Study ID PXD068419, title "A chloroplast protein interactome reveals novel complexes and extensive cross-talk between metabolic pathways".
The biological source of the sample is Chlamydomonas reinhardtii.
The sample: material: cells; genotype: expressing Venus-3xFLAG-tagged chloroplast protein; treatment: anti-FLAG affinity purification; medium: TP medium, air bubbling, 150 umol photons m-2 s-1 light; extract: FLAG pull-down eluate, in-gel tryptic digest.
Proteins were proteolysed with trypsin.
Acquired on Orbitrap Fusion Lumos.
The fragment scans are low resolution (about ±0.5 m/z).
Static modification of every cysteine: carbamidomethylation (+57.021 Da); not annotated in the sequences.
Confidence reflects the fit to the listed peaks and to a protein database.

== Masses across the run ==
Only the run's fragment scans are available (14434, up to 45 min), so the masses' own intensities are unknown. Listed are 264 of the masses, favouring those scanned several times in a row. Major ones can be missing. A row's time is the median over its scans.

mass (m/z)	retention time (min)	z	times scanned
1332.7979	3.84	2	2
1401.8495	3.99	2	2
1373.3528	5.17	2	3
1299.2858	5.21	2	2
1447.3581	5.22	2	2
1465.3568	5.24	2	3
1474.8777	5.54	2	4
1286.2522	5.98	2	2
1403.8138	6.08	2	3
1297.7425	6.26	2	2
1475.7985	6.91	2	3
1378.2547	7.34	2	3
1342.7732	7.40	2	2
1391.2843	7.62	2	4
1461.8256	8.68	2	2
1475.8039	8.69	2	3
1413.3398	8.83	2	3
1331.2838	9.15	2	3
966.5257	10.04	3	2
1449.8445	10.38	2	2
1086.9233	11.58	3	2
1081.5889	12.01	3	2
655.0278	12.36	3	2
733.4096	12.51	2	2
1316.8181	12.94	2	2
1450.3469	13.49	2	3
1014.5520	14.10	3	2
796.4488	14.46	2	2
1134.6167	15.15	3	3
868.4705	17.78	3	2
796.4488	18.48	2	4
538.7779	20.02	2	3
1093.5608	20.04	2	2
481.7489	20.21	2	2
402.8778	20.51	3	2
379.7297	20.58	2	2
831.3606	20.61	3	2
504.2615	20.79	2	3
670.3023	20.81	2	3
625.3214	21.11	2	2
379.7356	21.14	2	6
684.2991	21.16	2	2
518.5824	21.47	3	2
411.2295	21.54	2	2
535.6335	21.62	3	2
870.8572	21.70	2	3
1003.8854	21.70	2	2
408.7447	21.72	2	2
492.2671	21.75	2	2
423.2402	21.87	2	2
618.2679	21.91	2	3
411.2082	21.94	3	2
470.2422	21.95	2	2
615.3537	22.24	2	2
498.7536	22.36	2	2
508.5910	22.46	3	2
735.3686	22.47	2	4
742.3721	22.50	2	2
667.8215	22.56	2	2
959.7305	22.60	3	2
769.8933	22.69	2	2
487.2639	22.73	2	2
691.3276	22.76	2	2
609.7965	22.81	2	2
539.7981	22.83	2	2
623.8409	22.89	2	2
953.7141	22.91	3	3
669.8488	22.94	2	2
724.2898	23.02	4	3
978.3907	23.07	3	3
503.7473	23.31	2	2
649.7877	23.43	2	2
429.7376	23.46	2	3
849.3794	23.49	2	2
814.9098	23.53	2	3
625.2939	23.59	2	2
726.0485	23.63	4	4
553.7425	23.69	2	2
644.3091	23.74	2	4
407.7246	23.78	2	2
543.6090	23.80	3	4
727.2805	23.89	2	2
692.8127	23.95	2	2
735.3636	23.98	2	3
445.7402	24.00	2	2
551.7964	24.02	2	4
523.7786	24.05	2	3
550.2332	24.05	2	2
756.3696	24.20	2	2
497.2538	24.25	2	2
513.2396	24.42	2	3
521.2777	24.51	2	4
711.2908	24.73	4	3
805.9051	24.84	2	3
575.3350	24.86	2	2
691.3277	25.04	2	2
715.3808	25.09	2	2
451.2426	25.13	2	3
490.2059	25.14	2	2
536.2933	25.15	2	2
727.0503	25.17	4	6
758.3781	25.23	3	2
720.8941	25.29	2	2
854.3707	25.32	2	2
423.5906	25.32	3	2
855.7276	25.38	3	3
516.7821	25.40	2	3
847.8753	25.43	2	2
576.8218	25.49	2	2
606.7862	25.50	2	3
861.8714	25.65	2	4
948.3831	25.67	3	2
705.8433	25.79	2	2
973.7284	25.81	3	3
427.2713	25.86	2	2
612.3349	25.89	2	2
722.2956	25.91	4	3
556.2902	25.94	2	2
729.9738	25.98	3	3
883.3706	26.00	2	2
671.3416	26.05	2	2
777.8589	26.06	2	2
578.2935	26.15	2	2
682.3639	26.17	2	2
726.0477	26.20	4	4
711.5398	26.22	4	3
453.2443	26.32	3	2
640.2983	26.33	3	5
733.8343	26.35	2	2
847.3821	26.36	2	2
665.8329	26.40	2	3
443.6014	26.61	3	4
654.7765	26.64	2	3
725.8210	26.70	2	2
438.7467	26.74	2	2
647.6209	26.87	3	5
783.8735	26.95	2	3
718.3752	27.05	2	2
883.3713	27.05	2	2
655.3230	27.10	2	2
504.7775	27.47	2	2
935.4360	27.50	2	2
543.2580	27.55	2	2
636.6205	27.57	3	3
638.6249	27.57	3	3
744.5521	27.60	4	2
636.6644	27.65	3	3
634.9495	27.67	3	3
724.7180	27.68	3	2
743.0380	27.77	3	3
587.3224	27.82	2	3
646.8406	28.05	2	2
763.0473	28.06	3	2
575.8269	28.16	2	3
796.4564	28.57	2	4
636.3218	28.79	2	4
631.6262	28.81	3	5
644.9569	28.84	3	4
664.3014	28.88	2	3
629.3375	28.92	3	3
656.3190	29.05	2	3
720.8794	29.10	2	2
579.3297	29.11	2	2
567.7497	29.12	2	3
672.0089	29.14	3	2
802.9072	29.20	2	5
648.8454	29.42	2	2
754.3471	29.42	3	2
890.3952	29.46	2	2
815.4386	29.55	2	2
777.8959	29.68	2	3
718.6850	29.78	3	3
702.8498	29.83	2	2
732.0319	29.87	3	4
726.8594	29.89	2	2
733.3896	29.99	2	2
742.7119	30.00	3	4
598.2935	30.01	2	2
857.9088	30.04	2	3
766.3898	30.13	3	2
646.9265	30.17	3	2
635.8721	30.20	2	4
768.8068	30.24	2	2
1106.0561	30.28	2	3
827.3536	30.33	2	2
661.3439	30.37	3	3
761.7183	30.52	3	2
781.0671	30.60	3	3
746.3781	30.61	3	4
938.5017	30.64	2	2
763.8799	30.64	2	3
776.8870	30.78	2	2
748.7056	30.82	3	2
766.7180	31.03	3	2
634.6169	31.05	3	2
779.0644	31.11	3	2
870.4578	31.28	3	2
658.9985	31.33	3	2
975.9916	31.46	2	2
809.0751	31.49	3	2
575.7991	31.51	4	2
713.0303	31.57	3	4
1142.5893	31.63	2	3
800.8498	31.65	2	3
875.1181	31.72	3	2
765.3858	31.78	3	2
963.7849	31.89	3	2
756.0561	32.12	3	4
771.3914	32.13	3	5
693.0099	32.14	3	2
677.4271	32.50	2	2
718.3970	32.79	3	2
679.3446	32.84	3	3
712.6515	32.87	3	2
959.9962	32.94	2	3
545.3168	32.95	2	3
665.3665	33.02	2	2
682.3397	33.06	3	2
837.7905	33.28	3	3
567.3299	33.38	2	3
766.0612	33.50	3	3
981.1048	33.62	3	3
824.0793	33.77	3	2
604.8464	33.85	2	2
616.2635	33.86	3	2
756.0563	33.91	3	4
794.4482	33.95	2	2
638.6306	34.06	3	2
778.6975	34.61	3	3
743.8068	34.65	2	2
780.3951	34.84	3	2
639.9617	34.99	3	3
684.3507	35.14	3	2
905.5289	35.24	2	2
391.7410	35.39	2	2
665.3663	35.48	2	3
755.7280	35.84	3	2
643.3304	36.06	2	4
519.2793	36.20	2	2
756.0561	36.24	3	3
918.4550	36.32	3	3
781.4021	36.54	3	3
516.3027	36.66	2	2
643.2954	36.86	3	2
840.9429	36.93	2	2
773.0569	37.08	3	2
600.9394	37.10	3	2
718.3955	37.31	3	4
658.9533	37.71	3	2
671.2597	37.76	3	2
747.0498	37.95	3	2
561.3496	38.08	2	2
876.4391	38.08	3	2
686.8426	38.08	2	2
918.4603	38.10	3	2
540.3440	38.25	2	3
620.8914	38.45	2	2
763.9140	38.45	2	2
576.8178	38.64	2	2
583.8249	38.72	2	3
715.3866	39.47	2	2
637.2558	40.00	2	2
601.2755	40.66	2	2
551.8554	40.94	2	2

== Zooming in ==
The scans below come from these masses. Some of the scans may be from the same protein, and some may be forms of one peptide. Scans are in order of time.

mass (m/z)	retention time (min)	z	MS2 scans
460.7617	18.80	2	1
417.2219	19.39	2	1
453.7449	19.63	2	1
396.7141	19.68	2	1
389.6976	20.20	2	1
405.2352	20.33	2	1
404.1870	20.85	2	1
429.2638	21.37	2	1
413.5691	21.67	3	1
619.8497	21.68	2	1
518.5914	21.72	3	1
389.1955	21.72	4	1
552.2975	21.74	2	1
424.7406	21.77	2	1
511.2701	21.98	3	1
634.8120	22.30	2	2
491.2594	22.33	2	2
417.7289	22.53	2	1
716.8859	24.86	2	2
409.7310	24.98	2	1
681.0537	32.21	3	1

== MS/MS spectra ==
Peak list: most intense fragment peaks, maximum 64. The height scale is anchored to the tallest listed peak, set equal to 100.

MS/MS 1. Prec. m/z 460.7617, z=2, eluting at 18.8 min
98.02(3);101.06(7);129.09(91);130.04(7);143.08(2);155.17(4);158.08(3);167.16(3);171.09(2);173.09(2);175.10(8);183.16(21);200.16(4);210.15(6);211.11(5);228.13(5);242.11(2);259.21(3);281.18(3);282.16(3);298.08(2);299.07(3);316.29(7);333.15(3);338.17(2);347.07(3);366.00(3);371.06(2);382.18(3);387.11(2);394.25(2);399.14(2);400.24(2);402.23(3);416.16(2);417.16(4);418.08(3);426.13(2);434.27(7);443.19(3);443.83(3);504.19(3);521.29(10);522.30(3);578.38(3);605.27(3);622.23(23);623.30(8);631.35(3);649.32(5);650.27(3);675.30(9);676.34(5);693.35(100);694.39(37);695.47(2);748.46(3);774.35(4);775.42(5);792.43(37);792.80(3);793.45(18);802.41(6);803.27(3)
Proposed sequence: KVATSTGTR (prob. 0.99)
Source protein: Chlorophyll a-b binding protein CP29 (Lhcb4, Q93WD2)
Annotation:
- 693.35: y7
- 792.43: y8
- 694.39: y7 isotope
- 622.23: y6
- 521.29: y5
- 675.30: y7-H2O
- 175.10: y1
- 623.30: y6 isotope
- 101.06: a1
- 434.27: y4
- 210.15: b2-H2O
- 775.42: y8-NH3
- 228.13: b2
- 417.16: y4-NH3
- 200.16: a2
- 158.08: y1-NH3
- 504.19: y5-NH3
- 522.30: y5 isotope
- 333.15: y3
- 282.16: b3-NH3
- 382.18: b4-H2O
- 605.27: y6-NH3
- 281.18: b3-H2O

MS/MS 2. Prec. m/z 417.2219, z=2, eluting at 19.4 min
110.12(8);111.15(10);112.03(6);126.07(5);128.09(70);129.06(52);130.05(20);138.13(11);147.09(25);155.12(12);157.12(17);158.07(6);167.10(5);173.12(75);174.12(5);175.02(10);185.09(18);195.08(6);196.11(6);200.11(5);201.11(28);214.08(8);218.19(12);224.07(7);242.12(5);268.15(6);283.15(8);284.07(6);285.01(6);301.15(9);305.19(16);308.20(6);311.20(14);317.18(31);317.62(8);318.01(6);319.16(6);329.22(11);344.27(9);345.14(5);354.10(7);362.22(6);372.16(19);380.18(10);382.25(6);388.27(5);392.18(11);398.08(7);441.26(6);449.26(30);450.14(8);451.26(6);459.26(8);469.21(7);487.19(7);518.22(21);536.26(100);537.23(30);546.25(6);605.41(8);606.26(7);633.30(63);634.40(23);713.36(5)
Proposed sequence: VTPSGSSAK (prob. 0.99)
Source protein: Small ribosomal subunit protein uS17 N-terminal domain-containing protein (CHLRE_12g514500v5, A8JHC3)
Annotation:
- 536.26: y6
- 173.12: a2
- 633.30: y7
- 317.18: y7^2+
- 537.23: y6 isotope
- 449.26: y5
- 201.11: b2
- 147.09: y1
- 634.40: y7 isotope
- 518.22: y6-H2O
- 305.19: y3
- 218.19: y2
- 392.18: y4
- 450.14: y5 isotope
- 200.11: y2-H2O

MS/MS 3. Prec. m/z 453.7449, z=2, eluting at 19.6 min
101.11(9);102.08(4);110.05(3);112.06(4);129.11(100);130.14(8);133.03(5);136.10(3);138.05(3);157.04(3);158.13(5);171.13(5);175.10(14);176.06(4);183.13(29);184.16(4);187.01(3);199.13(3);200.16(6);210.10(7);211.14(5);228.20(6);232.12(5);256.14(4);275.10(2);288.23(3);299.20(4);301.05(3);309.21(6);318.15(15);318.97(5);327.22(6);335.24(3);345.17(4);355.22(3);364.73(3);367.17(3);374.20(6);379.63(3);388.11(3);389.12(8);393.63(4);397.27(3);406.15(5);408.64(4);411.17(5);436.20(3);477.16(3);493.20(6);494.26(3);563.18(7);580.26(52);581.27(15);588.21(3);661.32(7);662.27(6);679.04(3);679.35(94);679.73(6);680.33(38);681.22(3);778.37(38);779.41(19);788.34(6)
Proposed sequence: KVVSSACR (prob. 0.99)
Source protein: Uncharacterized protein (CHLRE_12g535851v5, A0A2K3D552)
Annotation:
- 679.35: y6
- 580.26: y5
- 778.37: y7
- 779.41: y7 isotope
- 318.15: y2-NH3
- 581.27: y5 isotope
- 175.10: y1
- 101.11: a1
- 389.12: y3-NH3
- 563.18: y5-NH3
- 210.10: b2-H2O
- 661.32: y6-H2O
- 327.22: b3
- 309.21: b3-H2O
- 493.20: y4
- 228.20: b2
- 200.16: a2
- 158.13: y1-NH3
- 406.15: y3
- 299.20: a3
- 397.27: b4-NH3
- 335.24: y2

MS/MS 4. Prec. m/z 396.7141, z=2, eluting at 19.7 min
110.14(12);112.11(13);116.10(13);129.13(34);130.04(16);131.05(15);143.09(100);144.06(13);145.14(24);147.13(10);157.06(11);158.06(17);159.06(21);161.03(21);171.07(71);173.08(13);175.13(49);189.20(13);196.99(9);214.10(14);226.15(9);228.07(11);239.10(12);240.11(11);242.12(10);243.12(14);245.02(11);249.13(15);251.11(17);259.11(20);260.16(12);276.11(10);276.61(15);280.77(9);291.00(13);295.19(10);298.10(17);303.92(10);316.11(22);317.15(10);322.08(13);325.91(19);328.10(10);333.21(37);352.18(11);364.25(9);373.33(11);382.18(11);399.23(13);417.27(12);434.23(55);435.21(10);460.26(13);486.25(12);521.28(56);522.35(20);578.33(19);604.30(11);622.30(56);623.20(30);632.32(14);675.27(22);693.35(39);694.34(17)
Against scan 1, the neutral mass is about 128.10 Da lighter. Recurring here: that scan's y1, y3, y4, y5, y6 and y7.
Proposed sequence: VATSTGTR (prob. 0.99)
Source protein: Chlorophyll a-b binding protein CP29 (Lhcb4, Q93WD2)
Annotation:
- 143.09: a2
- 171.07: b2
- 521.28: y5
- 622.30: y6
- 434.23: y4
- 175.13: y1
- 693.35: y7
- 333.21: y3
- 623.20: y6 isotope
- 316.11: y3-NH3
- 259.11: y2-NH3
- 522.35: y5 isotope
- 158.06: y1-NH3
- 694.34: y7 isotope
- 460.26: b5
- 157.06: y1-H2O
- 604.30: y6-H2O
- 276.11: y2
- 435.21: y4 isotope

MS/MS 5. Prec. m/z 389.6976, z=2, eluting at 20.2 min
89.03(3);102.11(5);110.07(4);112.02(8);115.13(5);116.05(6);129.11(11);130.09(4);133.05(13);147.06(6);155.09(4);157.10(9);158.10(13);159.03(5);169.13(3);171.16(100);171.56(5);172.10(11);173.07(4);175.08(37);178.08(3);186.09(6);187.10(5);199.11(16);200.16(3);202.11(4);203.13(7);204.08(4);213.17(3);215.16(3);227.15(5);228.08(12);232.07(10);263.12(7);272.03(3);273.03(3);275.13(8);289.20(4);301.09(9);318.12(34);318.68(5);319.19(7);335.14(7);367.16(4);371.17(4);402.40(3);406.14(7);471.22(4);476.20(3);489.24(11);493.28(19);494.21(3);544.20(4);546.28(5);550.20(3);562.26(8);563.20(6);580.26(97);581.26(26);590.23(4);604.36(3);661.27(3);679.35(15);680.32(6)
Against scan 3, the neutral mass is about 128.09 Da lighter. Recurring here: scan 3's y1, y2, y3, y4, y5 and y6. Moved by the same mass: scan 3's b3 to 199.11 (b2 here).
Proposed sequence: VVSSACR (prob. 0.99)
Source protein: Uncharacterized protein (CHLRE_12g535851v5, A0A2K3D552)
Annotation:
- 171.16: a2
- 580.26: y5
- 175.08: y1
- 318.12: y2-NH3
- 581.26: y5 isotope
- 493.28: y4
- 199.11: b2
- 679.35: y6
- 158.10: y1-NH3
- 157.10: y1-H2O
- 562.26: y5-H2O
- 406.14: y3
- 335.14: y2
- 680.32: y6 isotope
- 476.20: y4-NH3
- 661.27: y6-H2O
- 494.21: y4 isotope
- 604.36: b6

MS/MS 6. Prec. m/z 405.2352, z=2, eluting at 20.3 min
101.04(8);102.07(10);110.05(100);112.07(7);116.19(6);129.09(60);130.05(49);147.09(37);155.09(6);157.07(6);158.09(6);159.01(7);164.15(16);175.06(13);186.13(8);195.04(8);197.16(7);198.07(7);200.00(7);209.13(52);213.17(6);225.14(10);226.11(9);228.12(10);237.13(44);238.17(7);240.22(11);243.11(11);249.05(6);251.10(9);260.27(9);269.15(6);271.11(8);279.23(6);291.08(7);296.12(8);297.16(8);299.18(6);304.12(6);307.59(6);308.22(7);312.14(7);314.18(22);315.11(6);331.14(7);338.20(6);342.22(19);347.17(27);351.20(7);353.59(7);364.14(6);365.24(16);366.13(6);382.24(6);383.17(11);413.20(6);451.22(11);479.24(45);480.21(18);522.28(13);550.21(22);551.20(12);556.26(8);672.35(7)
Proposed sequence: HVQNALK (prob. 0.99)
Source protein: Formate--tetrahydrofolate ligase (CHLRE_13g566000v5, A0A2K3CZE0)
Annotation:
- 129.09: y1-H2O
- 209.13: a2
- 479.24: b4
- 237.13: b2
- 147.09: y1
- 347.17: b3-H2O
- 550.21: b5
- 314.18: y3-NH3
- 480.21: b4 isotope
- 365.24: b3
- 522.28: a5
- 451.22: a4
- 240.22: b4^2+
- 260.27: y2
- 556.26: y5-NH3
- 331.14: y3
- 672.35: y6

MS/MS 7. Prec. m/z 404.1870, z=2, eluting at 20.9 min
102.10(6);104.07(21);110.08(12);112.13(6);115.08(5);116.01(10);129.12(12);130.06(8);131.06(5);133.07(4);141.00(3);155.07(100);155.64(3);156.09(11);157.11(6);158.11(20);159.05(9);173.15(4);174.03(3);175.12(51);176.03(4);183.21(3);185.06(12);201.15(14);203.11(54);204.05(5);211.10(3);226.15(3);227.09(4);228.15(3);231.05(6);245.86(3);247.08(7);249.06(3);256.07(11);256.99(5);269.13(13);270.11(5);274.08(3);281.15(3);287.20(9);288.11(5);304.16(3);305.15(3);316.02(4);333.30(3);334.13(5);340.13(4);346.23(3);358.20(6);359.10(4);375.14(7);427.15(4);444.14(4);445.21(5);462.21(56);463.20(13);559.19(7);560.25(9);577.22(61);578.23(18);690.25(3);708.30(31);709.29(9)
Proposed sequence: VMDSAER (prob. 0.99)
Source protein: Uncharacterized protein (CHLRE_12g535851v5, A0A2K3D552)
Annotation:
- 577.22: y5
- 462.21: y4
- 203.11: a2
- 175.12: y1
- 708.30: y6
- 104.07: immonium M
- 158.11: y1-NH3
- 578.23: y5 isotope
- 463.20: y4 isotope
- 287.20: y2-NH3
- 709.29: y6 isotope
- 560.25: y5-NH3
- 375.14: y3
- 559.19: y5-H2O
- 358.20: y3-NH3
- 231.05: b2
- 445.21: y4-NH3
- 444.14: y4-H2O
- 304.16: y2
- 690.25: y6-H2O

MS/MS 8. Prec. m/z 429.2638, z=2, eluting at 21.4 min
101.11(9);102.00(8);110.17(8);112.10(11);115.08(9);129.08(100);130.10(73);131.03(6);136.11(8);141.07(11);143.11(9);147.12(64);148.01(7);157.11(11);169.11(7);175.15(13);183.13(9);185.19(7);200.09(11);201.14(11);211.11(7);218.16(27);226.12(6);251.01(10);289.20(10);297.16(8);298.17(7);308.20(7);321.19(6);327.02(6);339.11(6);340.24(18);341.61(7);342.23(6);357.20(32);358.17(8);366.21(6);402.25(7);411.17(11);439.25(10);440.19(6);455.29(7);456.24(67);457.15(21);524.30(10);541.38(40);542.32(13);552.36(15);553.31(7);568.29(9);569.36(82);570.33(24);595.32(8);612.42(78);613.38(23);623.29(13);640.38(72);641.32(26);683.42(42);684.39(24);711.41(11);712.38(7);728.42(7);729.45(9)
Proposed sequence: RAEVLAAK (prob. 0.98)
Source protein: HMG box domain-containing protein (CHLRE_16g672300v5, A8J3F0)
Annotation:
- 129.08: a1
- 569.36: b5
- 640.38: b6
- 456.24: b4
- 147.12: y1
- 357.20: b3
- 218.16: y2
- 641.32: b6 isotope
- 570.33: b5 isotope
- 457.15: b4 isotope
- 340.24: b3-NH3
- 552.36: b5-NH3
- 623.29: b6-NH3
- 711.41: b7
- 200.09: a2 or y2-H2O
- 289.20: y3
- 439.25: b4-NH3
- 358.17: b3 isotope
- 553.31: b5-NH3 isotope
- 712.38: b7 isotope
- 211.11: b2-NH3
- 402.25: y4
- 339.11: b3-H2O

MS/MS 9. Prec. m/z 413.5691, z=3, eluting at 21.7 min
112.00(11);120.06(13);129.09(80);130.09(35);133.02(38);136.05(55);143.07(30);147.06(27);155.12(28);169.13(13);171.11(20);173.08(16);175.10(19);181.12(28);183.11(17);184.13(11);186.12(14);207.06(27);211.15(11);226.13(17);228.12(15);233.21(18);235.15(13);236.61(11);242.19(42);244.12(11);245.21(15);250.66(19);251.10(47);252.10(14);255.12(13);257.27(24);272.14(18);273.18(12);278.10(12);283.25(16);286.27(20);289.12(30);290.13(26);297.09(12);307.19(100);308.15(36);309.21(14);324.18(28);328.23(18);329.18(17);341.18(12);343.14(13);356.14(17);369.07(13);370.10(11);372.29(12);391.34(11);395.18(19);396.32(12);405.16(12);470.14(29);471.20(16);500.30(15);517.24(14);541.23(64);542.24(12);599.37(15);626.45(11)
Proposed sequence: KKTAVAVAYCK (prob. 0.99)
Source protein: Small ribosomal subunit protein uS9c (CHLRE_13g573351v5, A8HSU7)
Annotation:
- 307.19: y2
- 129.09: y1-H2O or b2^2+
- 541.23: y4
- 136.05: immonium Y
- 289.12: y2-H2O
- 470.14: y3
- 147.06: y1
- 356.14: y6^2+
- 599.37: b6
- 542.24: y4 isotope

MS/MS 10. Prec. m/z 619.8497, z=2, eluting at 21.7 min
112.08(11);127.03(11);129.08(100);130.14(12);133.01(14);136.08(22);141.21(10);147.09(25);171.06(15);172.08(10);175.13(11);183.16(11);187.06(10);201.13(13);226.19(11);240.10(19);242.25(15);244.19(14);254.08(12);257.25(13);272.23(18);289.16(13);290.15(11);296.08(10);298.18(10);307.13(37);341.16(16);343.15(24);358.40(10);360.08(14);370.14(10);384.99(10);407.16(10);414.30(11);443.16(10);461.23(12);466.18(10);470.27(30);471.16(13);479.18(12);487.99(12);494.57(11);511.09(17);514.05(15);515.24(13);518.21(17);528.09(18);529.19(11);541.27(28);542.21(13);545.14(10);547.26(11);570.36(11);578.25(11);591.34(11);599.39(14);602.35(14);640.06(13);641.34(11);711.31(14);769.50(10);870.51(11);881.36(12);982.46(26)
Same neutral mass as scan 9, at another charge and at about the same time. Recurring here: that scan's b6, y1, y2, y3 and y4.
Proposed sequence: KKTAVAVAYCK (prob. 0.99)
Source protein: Small ribosomal subunit protein uS9c (CHLRE_13g573351v5, A8HSU7)
Annotation:
- 129.08: y1-H2O
- 307.13: y2
- 470.27: y3
- 541.27: y4
- 982.46: y9
- 147.09: y1
- 136.08: immonium Y
- 240.10: b2-NH3
- 341.16: b3-NH3
- 711.31: y6
- 599.39: b6
- 257.25: b2
- 542.21: y4 isotope
- 881.36: y8
- 769.50: b8

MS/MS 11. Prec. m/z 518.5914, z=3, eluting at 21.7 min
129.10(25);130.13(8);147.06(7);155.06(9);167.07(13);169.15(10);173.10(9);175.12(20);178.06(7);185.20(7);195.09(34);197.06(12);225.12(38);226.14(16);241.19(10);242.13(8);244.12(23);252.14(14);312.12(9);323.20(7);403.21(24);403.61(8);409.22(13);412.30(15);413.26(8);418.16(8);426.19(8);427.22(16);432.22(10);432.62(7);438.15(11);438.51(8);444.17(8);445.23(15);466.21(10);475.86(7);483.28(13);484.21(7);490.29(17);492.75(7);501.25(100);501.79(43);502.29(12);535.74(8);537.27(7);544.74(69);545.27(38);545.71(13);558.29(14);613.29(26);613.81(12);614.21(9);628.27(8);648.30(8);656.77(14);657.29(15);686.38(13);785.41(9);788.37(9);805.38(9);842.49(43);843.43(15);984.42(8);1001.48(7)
Proposed sequence: AGLSHSPVCAGGRER (prob. 0.99)
Source protein: Low-CO2 inducible protein LCIC (LciC, Q75NZ1)
Annotation:
- 501.25: y9^2+
- 544.74: y10^2+
- 613.29: y11^2+
- 129.10: b2
- 403.21: y7^2+
- 175.12: y1
- 657.29: y12^2+
- 466.21: b5
- 805.38: y7
- 628.27: y6-NH3
- 535.74: y10-H2O^2+
- 984.42: y9-NH3
- 1001.48: y9
- 323.20: y6^2+

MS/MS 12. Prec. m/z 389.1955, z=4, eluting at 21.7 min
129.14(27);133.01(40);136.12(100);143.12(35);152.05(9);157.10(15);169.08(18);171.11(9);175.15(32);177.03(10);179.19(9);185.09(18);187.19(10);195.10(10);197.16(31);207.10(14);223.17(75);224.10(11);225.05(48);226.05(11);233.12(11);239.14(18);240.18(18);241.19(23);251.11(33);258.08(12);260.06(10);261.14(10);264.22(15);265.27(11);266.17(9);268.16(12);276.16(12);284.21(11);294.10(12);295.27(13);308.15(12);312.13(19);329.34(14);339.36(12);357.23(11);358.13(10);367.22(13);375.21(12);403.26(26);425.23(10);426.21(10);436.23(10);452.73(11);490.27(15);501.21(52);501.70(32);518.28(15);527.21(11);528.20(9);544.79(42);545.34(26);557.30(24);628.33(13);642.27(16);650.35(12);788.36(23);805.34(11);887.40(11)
The same neutral mass as scan 11, at another charge and at about the same time. The peaks in common include that scan's b2, y1, y7, y7^2+, y9^2+ and y10^2+.
Proposed sequence: AGLSHSPVCAGGRER (prob. 0.99)
Source protein: Low-CO2 inducible protein LCIC (LciC, Q75NZ1)
Annotation:
- 501.21: y9^2+
- 544.79: y10^2+
- 175.15: y1
- 129.14: b2
- 403.26: y7^2+
- 557.30: y5-NH3
- 157.10: y1-H2O
- 628.33: y6-NH3
- 650.35: b7
- 375.21: b8^2+
- 805.34: y7
- 452.73: y8^2+

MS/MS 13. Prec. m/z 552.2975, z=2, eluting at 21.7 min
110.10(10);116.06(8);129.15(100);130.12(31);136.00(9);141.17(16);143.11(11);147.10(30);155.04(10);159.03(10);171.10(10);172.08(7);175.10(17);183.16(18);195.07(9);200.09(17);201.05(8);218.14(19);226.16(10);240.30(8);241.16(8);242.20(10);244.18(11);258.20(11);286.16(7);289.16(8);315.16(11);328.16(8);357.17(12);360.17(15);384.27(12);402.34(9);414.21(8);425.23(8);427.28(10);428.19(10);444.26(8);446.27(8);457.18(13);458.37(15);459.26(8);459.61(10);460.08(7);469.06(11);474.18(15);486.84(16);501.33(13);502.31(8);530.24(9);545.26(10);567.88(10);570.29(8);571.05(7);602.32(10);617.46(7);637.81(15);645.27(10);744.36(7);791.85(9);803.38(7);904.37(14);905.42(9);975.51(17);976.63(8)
Proposed sequence: KAMGDAAVAAAK (prob. 0.99)
Source protein: Biotin carboxylase (CHLRE_08g359350v5, A0A2K3DGE7)
Annotation:
- 129.15: y1-H2O
- 147.10: y1
- 218.14: y2
- 183.16: b2-NH3
- 975.51: y11
- 200.09: b2
- 360.17: y4
- 904.37: y10
- 645.27: b7
- 905.42: y10 isotope
- 530.24: y6
- 976.63: y11 isotope
- 459.26: y5
- 289.16: y3
- 744.36: b8

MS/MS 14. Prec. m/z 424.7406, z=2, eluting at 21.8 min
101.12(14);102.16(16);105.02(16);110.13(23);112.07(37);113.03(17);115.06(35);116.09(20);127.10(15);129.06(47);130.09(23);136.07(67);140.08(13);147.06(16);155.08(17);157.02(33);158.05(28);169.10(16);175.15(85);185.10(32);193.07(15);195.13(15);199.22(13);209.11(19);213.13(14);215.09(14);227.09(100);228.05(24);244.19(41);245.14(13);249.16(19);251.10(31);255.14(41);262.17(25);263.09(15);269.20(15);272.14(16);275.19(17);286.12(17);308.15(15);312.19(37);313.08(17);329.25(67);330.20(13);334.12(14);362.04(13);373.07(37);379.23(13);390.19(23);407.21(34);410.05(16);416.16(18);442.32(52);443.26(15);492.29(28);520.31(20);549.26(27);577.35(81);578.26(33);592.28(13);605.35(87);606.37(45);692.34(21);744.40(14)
Proposed sequence: SRYLGPR (prob. 0.95)
Source protein: Small ribosomal subunit protein uS4c (rps4, P48270)
Annotation:
- 605.35: y5
- 175.15: y1
- 577.35: b5
- 136.07: immonium Y
- 329.25: y3
- 442.32: y4
- 606.37: y5 isotope
- 244.19: b2
- 407.21: b3
- 578.26: b5 isotope
- 390.19: b3-NH3
- 520.31: b4
- 272.14: y2
- 443.26: y4 isotope
- 744.40: y6-NH3
- 379.23: a3

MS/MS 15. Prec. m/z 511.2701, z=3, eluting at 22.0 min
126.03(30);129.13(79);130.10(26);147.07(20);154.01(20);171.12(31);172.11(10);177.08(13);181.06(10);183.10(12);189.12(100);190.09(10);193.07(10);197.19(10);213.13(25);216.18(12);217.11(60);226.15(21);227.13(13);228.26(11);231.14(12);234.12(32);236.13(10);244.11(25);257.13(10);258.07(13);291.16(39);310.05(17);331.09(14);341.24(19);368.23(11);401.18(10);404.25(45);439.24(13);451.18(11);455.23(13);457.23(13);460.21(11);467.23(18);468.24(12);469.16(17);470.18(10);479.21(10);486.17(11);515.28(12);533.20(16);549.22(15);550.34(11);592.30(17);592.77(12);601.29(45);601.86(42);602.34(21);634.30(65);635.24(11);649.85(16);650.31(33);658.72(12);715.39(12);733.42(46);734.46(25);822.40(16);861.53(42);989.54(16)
Proposed sequence: SENPDKKVTELGSK (prob. 0.99)
Source protein: HMG box domain-containing protein (CHLRE_16g672300v5, A8J3F0)
Annotation:
- 189.12: a2
- 129.13: y1-H2O
- 634.30: y6
- 217.11: b2
- 733.42: y7
- 601.29: y11^2+
- 404.25: y4
- 861.53: y8
- 291.16: y3
- 650.31: b12^2+
- 234.12: y2
- 734.46: y7 isotope
- 147.07: y1
- 989.54: y9
- 533.20: y5
- 331.09: b3
- 216.18: y2-H2O
- 635.24: y6 isotope

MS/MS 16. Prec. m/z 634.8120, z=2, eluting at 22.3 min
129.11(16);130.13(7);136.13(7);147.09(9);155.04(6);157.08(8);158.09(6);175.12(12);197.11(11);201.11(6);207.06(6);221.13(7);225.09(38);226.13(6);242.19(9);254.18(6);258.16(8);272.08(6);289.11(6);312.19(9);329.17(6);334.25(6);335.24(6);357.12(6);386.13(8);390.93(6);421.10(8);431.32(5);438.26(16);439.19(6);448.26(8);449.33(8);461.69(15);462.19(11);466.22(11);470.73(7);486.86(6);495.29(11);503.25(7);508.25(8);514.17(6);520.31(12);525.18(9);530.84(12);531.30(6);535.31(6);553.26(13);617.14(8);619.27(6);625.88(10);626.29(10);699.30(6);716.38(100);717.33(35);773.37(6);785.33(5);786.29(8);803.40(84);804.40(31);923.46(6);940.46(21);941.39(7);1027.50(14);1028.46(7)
Relative to scan 11, the neutral mass is about 285.14 Da lighter. Shared peaks include that scan's b2, b5 and y1. Shifted by that mass, divided by the ion's charge: that scan's y7 to 520.31 (y5 here), y9 to 716.38 (y7 here), y11^2+ to 470.73 (y9^2+ here).
Proposed sequence: AGLSHSPVCAGGR (prob. 0.99)
Source protein: Low-CO2 inducible protein LCIC (LciC, Q75NZ1)
Annotation:
- 716.38: y7
- 803.40: y8
- 717.33: y7 isotope
- 804.40: y8 isotope
- 940.46: y9
- 129.11: b2
- 438.26: a5
- 1027.50: y10
- 553.26: b6
- 520.31: y5
- 175.12: y1
- 466.22: b5
- 625.88: precursor-H2O^2+
- 312.19: b4-NH3
- 242.19: b3
- 786.29: y8-NH3
- 157.08: y1-H2O
- 448.26: b5-H2O
- 503.25: y5-NH3
- 941.39: y9 isotope
- 470.73: y9^2+
- 1028.46: y10 isotope
- 923.46: y9-NH3
- 289.11: y3
- 535.31: b6-H2O
- 699.30: y7-NH3
- 272.08: y3-NH3
- 329.17: b4
- 619.27: y6
- 785.33: y8-H2O

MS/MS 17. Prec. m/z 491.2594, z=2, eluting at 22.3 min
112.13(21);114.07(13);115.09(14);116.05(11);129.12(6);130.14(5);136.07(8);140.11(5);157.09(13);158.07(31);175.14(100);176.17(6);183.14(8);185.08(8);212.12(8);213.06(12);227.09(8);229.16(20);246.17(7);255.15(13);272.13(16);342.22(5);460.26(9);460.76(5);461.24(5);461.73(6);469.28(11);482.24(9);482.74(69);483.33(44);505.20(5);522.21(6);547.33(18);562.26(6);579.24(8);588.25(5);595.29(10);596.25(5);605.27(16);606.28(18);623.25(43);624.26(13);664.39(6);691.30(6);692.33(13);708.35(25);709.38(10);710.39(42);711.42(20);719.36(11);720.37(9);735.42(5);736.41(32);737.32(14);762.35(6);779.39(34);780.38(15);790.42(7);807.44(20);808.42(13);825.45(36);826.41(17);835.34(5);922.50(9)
Proposed sequence: RDYSTLAR (prob. 0.99)
Source protein: Uncharacterized protein (CHLRE_09g404900v5, A0A2K3DCK1)
Annotation:
- 175.14: y1
- 482.74: precursor-H2O^2+
- 623.25: b5
- 710.39: y6
- 825.45: y7
- 736.41: b6
- 158.07: y1-NH3
- 708.35: a6
- 229.16: y2-NH3
- 807.44: b7
- 711.42: y6 isotope
- 547.33: y5
- 606.28: b5-NH3
- 826.41: y7 isotope
- 605.27: b5-H2O
- 272.13: b2
- 737.32: b6 isotope
- 624.26: b5 isotope
- 157.09: y1-H2O
- 255.15: b2-NH3
- 719.36: b6-NH3
- 595.29: a5
- 460.26: y4
- 136.07: immonium Y
- 246.17: y2
- 790.42: b7-NH3
- 522.21: b4
- 129.12: a1
- 342.22: y3-NH3
- 505.20: b4-NH3

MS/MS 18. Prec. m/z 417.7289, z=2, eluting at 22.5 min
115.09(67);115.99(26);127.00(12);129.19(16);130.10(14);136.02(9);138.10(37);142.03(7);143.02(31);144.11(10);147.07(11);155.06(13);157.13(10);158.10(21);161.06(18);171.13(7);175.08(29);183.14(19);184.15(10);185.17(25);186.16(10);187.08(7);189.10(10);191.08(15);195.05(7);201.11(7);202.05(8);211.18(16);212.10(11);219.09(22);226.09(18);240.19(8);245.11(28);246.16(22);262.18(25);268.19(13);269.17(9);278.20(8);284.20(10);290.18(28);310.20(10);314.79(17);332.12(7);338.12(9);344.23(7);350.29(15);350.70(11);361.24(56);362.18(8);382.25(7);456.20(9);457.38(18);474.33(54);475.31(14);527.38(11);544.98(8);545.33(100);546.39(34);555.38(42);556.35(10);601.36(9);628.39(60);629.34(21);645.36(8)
Proposed sequence: AAM(ox)ALVSR (prob. 0.99)
Source protein: Uncharacterized protein (CHLRE_08g374100v5, A0A2K3DHL6)
Annotation:
- 545.33: y5
- 115.09: a2
- 361.24: y3
- 474.33: y4
- 555.38: b6-H2O
- 546.39: y5 isotope
- 143.02: b2
- 175.08: y1
- 245.11: y2-NH3
- 290.18: b3
- 262.18: y2 or a3
- 158.10: y1-NH3
- 475.31: y4 isotope
- 527.38: y5-H2O
- 556.35: b6-H2O isotope
- 157.13: y1-H2O
- 362.18: y3 isotope
- 382.25: y7^2+
- 344.23: y3-NH3

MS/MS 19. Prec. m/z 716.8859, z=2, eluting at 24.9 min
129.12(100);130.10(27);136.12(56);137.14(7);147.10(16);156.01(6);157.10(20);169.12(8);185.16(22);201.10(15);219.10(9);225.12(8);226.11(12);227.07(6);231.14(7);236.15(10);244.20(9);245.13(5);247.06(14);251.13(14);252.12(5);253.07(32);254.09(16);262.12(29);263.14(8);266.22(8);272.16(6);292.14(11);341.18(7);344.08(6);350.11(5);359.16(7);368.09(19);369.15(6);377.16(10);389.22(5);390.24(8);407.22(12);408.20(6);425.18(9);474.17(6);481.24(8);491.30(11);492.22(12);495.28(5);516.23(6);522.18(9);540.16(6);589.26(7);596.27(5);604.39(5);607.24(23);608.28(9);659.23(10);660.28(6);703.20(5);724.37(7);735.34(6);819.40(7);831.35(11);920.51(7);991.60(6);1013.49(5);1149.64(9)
Proposed sequence: SPVGTATGSALTTAAK (prob. 0.99)
Source protein: Uncharacterized protein (CHLRE_08g374100v5, A0A2K3DHL6)
Annotation:
- 129.12: y1-H2O
- 185.16: b2
- 157.10: a2
- 147.10: y1
- 201.10: y2-NH3
- 491.30: y5
- 1149.64: y13
- 390.24: y4
- 266.22: b3-H2O
- 819.40: y9
- 341.18: b4
- 920.51: y10
- 991.60: y11
- 474.17: y5-NH3
- 272.16: y3-NH3
- 596.27: b7-H2O
- 604.39: y6
- 495.28: b6-H2O

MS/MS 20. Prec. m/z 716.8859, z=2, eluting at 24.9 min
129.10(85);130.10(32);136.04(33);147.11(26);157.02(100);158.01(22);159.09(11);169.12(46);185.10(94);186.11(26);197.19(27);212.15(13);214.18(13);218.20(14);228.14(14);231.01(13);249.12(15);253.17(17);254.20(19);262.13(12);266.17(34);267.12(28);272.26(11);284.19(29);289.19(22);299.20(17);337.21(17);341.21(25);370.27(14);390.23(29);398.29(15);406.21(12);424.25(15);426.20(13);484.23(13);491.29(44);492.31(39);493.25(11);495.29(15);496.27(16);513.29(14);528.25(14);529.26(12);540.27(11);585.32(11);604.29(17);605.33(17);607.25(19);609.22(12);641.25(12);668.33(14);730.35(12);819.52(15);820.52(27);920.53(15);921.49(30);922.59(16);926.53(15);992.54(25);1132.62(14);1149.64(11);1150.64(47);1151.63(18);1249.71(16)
Same precursor as scan 19 and at about the same time. Shared peaks include scan 19's b4, y1, y4, y5, y6, y9, y10 and y13.
Proposed sequence: SPVGTATGSALTTAAK (prob. 0.99)
Source protein: Uncharacterized protein (CHLRE_08g374100v5, A0A2K3DHL6)
Annotation:
- 157.02: a2
- 185.10: b2
- 129.10: y1-H2O
- 491.29: y5
- 266.17: b3-H2O
- 284.19: b3
- 390.23: y4
- 147.11: y1
- 341.21: b4
- 289.19: y3
- 604.29: y6
- 496.27: y11^2+ or b6-NH3
- 424.25: b5-H2O
- 819.52: y9
- 495.29: b6-H2O
- 920.53: y10
- 1132.62: y13-NH3
- 218.20: y2
- 513.29: b6
- 730.35: a9
- 1149.64: y13

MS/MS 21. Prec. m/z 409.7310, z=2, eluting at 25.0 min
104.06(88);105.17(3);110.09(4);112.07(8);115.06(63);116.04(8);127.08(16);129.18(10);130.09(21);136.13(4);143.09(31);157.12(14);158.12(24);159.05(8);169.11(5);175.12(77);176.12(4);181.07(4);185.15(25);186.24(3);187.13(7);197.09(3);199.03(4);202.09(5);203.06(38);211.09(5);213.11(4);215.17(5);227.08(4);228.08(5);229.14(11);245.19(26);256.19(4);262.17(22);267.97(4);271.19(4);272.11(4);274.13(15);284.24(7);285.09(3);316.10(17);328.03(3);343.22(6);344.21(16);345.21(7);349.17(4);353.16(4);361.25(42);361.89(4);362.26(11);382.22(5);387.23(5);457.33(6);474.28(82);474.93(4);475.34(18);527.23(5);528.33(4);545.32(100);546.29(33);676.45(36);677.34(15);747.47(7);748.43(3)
Against scan 18, the neutral mass is about 16.00 Da lighter. Shared peaks include that scan's b2, y1, y3, y4 and y5. Shifted by that mass: scan 18's b3 to 274.13.
Proposed sequence: AAMALVSR (prob. 0.99)
Source protein: Uncharacterized protein (CHLRE_08g374100v5, A0A2K3DHL6)
Annotation:
- 545.32: y5
- 104.06: immonium M
- 474.28: y4
- 175.12: y1
- 115.06: a2
- 361.25: y3
- 676.45: y6
- 546.29: y5 isotope
- 143.09: b2
- 245.19: y2-NH3
- 158.12: y1-NH3
- 262.17: y2
- 344.21: y3-NH3
- 274.13: b3
- 677.34: y6 isotope
- 157.12: y1-H2O
- 345.21: b4
- 747.47: y7
- 343.22: y3-H2O
- 457.33: y4-NH3
- 256.19: b3-H2O
- 748.43: y7 isotope

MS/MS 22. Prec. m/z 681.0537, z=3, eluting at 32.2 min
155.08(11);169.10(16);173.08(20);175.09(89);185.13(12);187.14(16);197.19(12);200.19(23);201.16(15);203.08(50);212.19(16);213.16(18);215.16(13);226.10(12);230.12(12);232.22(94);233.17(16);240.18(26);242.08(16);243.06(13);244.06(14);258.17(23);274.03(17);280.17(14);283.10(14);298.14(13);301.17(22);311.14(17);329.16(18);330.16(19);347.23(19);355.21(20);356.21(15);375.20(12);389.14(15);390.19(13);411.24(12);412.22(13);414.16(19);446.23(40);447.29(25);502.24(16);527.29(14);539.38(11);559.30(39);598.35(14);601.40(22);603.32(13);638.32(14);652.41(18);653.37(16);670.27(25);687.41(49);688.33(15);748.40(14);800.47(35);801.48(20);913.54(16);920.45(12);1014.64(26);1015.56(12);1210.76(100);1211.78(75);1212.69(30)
Proposed sequence: AMATGVTAKPVTILQIVDGR (prob. 0.99)
Source protein: Lhc-like protein Lhl3 (Lhl3, Q5W9T2)
Annotation:
- 1210.76: y11
- 232.22: y2
- 175.09: y1
- 1211.78: y11 isotope
- 203.08: b2
- 687.41: y6
- 446.23: y4
- 559.30: y5
- 800.47: y7
- 1014.64: y9
- 670.27: y12^2+ or y6-NH3
- 801.48: y7 isotope
- 414.16: b5-H2O
- 330.16: y3-NH3
- 347.23: y3
- 329.16: y3-H2O
- 913.54: y8
- 688.33: y6 isotope
- 280.17: y5^2+
- 215.16: y2-NH3
- 375.20: b4
- 1015.56: y9 isotope
- 185.13: b2-H2O

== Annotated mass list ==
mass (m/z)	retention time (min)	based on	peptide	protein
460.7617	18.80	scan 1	KVATSTGTR	Lhcb4
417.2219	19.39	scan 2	VTPSGSSAK	Small ribosomal subunit protein uS17 N-terminal domain-containing protein (A8JHC3)
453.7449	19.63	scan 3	KVVSSACR	Uncharacterized protein (A0A2K3D552)
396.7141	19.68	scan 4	VATSTGTR	Lhcb4
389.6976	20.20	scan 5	VVSSACR	Uncharacterized protein (A0A2K3D552)
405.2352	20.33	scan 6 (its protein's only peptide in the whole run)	HVQNALK	Formate--tetrahydrofolate ligase (A0A2K3CZE0) (rests on one peptide)
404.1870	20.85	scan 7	VMDSAER	Uncharacterized protein (A0A2K3D552)
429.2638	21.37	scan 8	RAEVLAAK	HMG box domain-containing protein (A8J3F0)
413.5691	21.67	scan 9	KKTAVAVAYCK	Small ribosomal subunit protein uS9c (A8HSU7)
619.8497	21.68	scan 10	KKTAVAVAYCK	Small ribosomal subunit protein uS9c (A8HSU7)
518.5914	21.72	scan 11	AGLSHSPVCAGGRER	LciC
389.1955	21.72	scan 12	AGLSHSPVCAGGRER	LciC
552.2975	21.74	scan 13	KAMGDAAVAAAK	Biotin carboxylase (A0A2K3DGE7)
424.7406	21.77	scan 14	SRYLGPR	rps4
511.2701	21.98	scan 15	SENPDKKVTELGSK	HMG box domain-containing protein (A8J3F0)
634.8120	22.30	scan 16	AGLSHSPVCAGGR	LciC
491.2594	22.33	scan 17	RDYSTLAR	Uncharacterized protein (A0A2K3DCK1)
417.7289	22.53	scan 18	AAM(ox)ALVSR	Uncharacterized protein (A0A2K3DHL6)
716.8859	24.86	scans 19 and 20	SPVGTATGSALTTAAK	Uncharacterized protein (A0A2K3DHL6)
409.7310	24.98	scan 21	AAMALVSR	Uncharacterized protein (A0A2K3DHL6)
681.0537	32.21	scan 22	AMATGVTAKPVTILQIVDGR	Lhl3

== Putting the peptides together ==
- Scans 1 and 4: 2 peptides of Chlorophyll a-b binding protein CP29 (Lhcb4, Q93WD2). These scans cover residues 30-38 of its 280 residues.
- Scans 3, 5 and 7: 3 peptides of Uncharacterized protein (CHLRE_12g535851v5, A0A2K3D552). These scans cover residues 59-65 and 184-191 of its 287 residues.
- Scans 8 and 15: 2 peptides of HMG box domain-containing protein (CHLRE_16g672300v5, A8J3F0). These scans cover residues 82-95 and 126-133 of its 206 residues.
- Scans 11, 12 and 16: 2 peptides of Low-CO2 inducible protein LCIC (LciC, Q75NZ1). These scans cover residues 157-171 of its 443 residues.
- Scans 18, 19, 20 and 21: 2 peptides of Uncharacterized protein (CHLRE_08g374100v5, A0A2K3DHL6). These scans cover residues 162-177 and 204-211 of its 251 residues.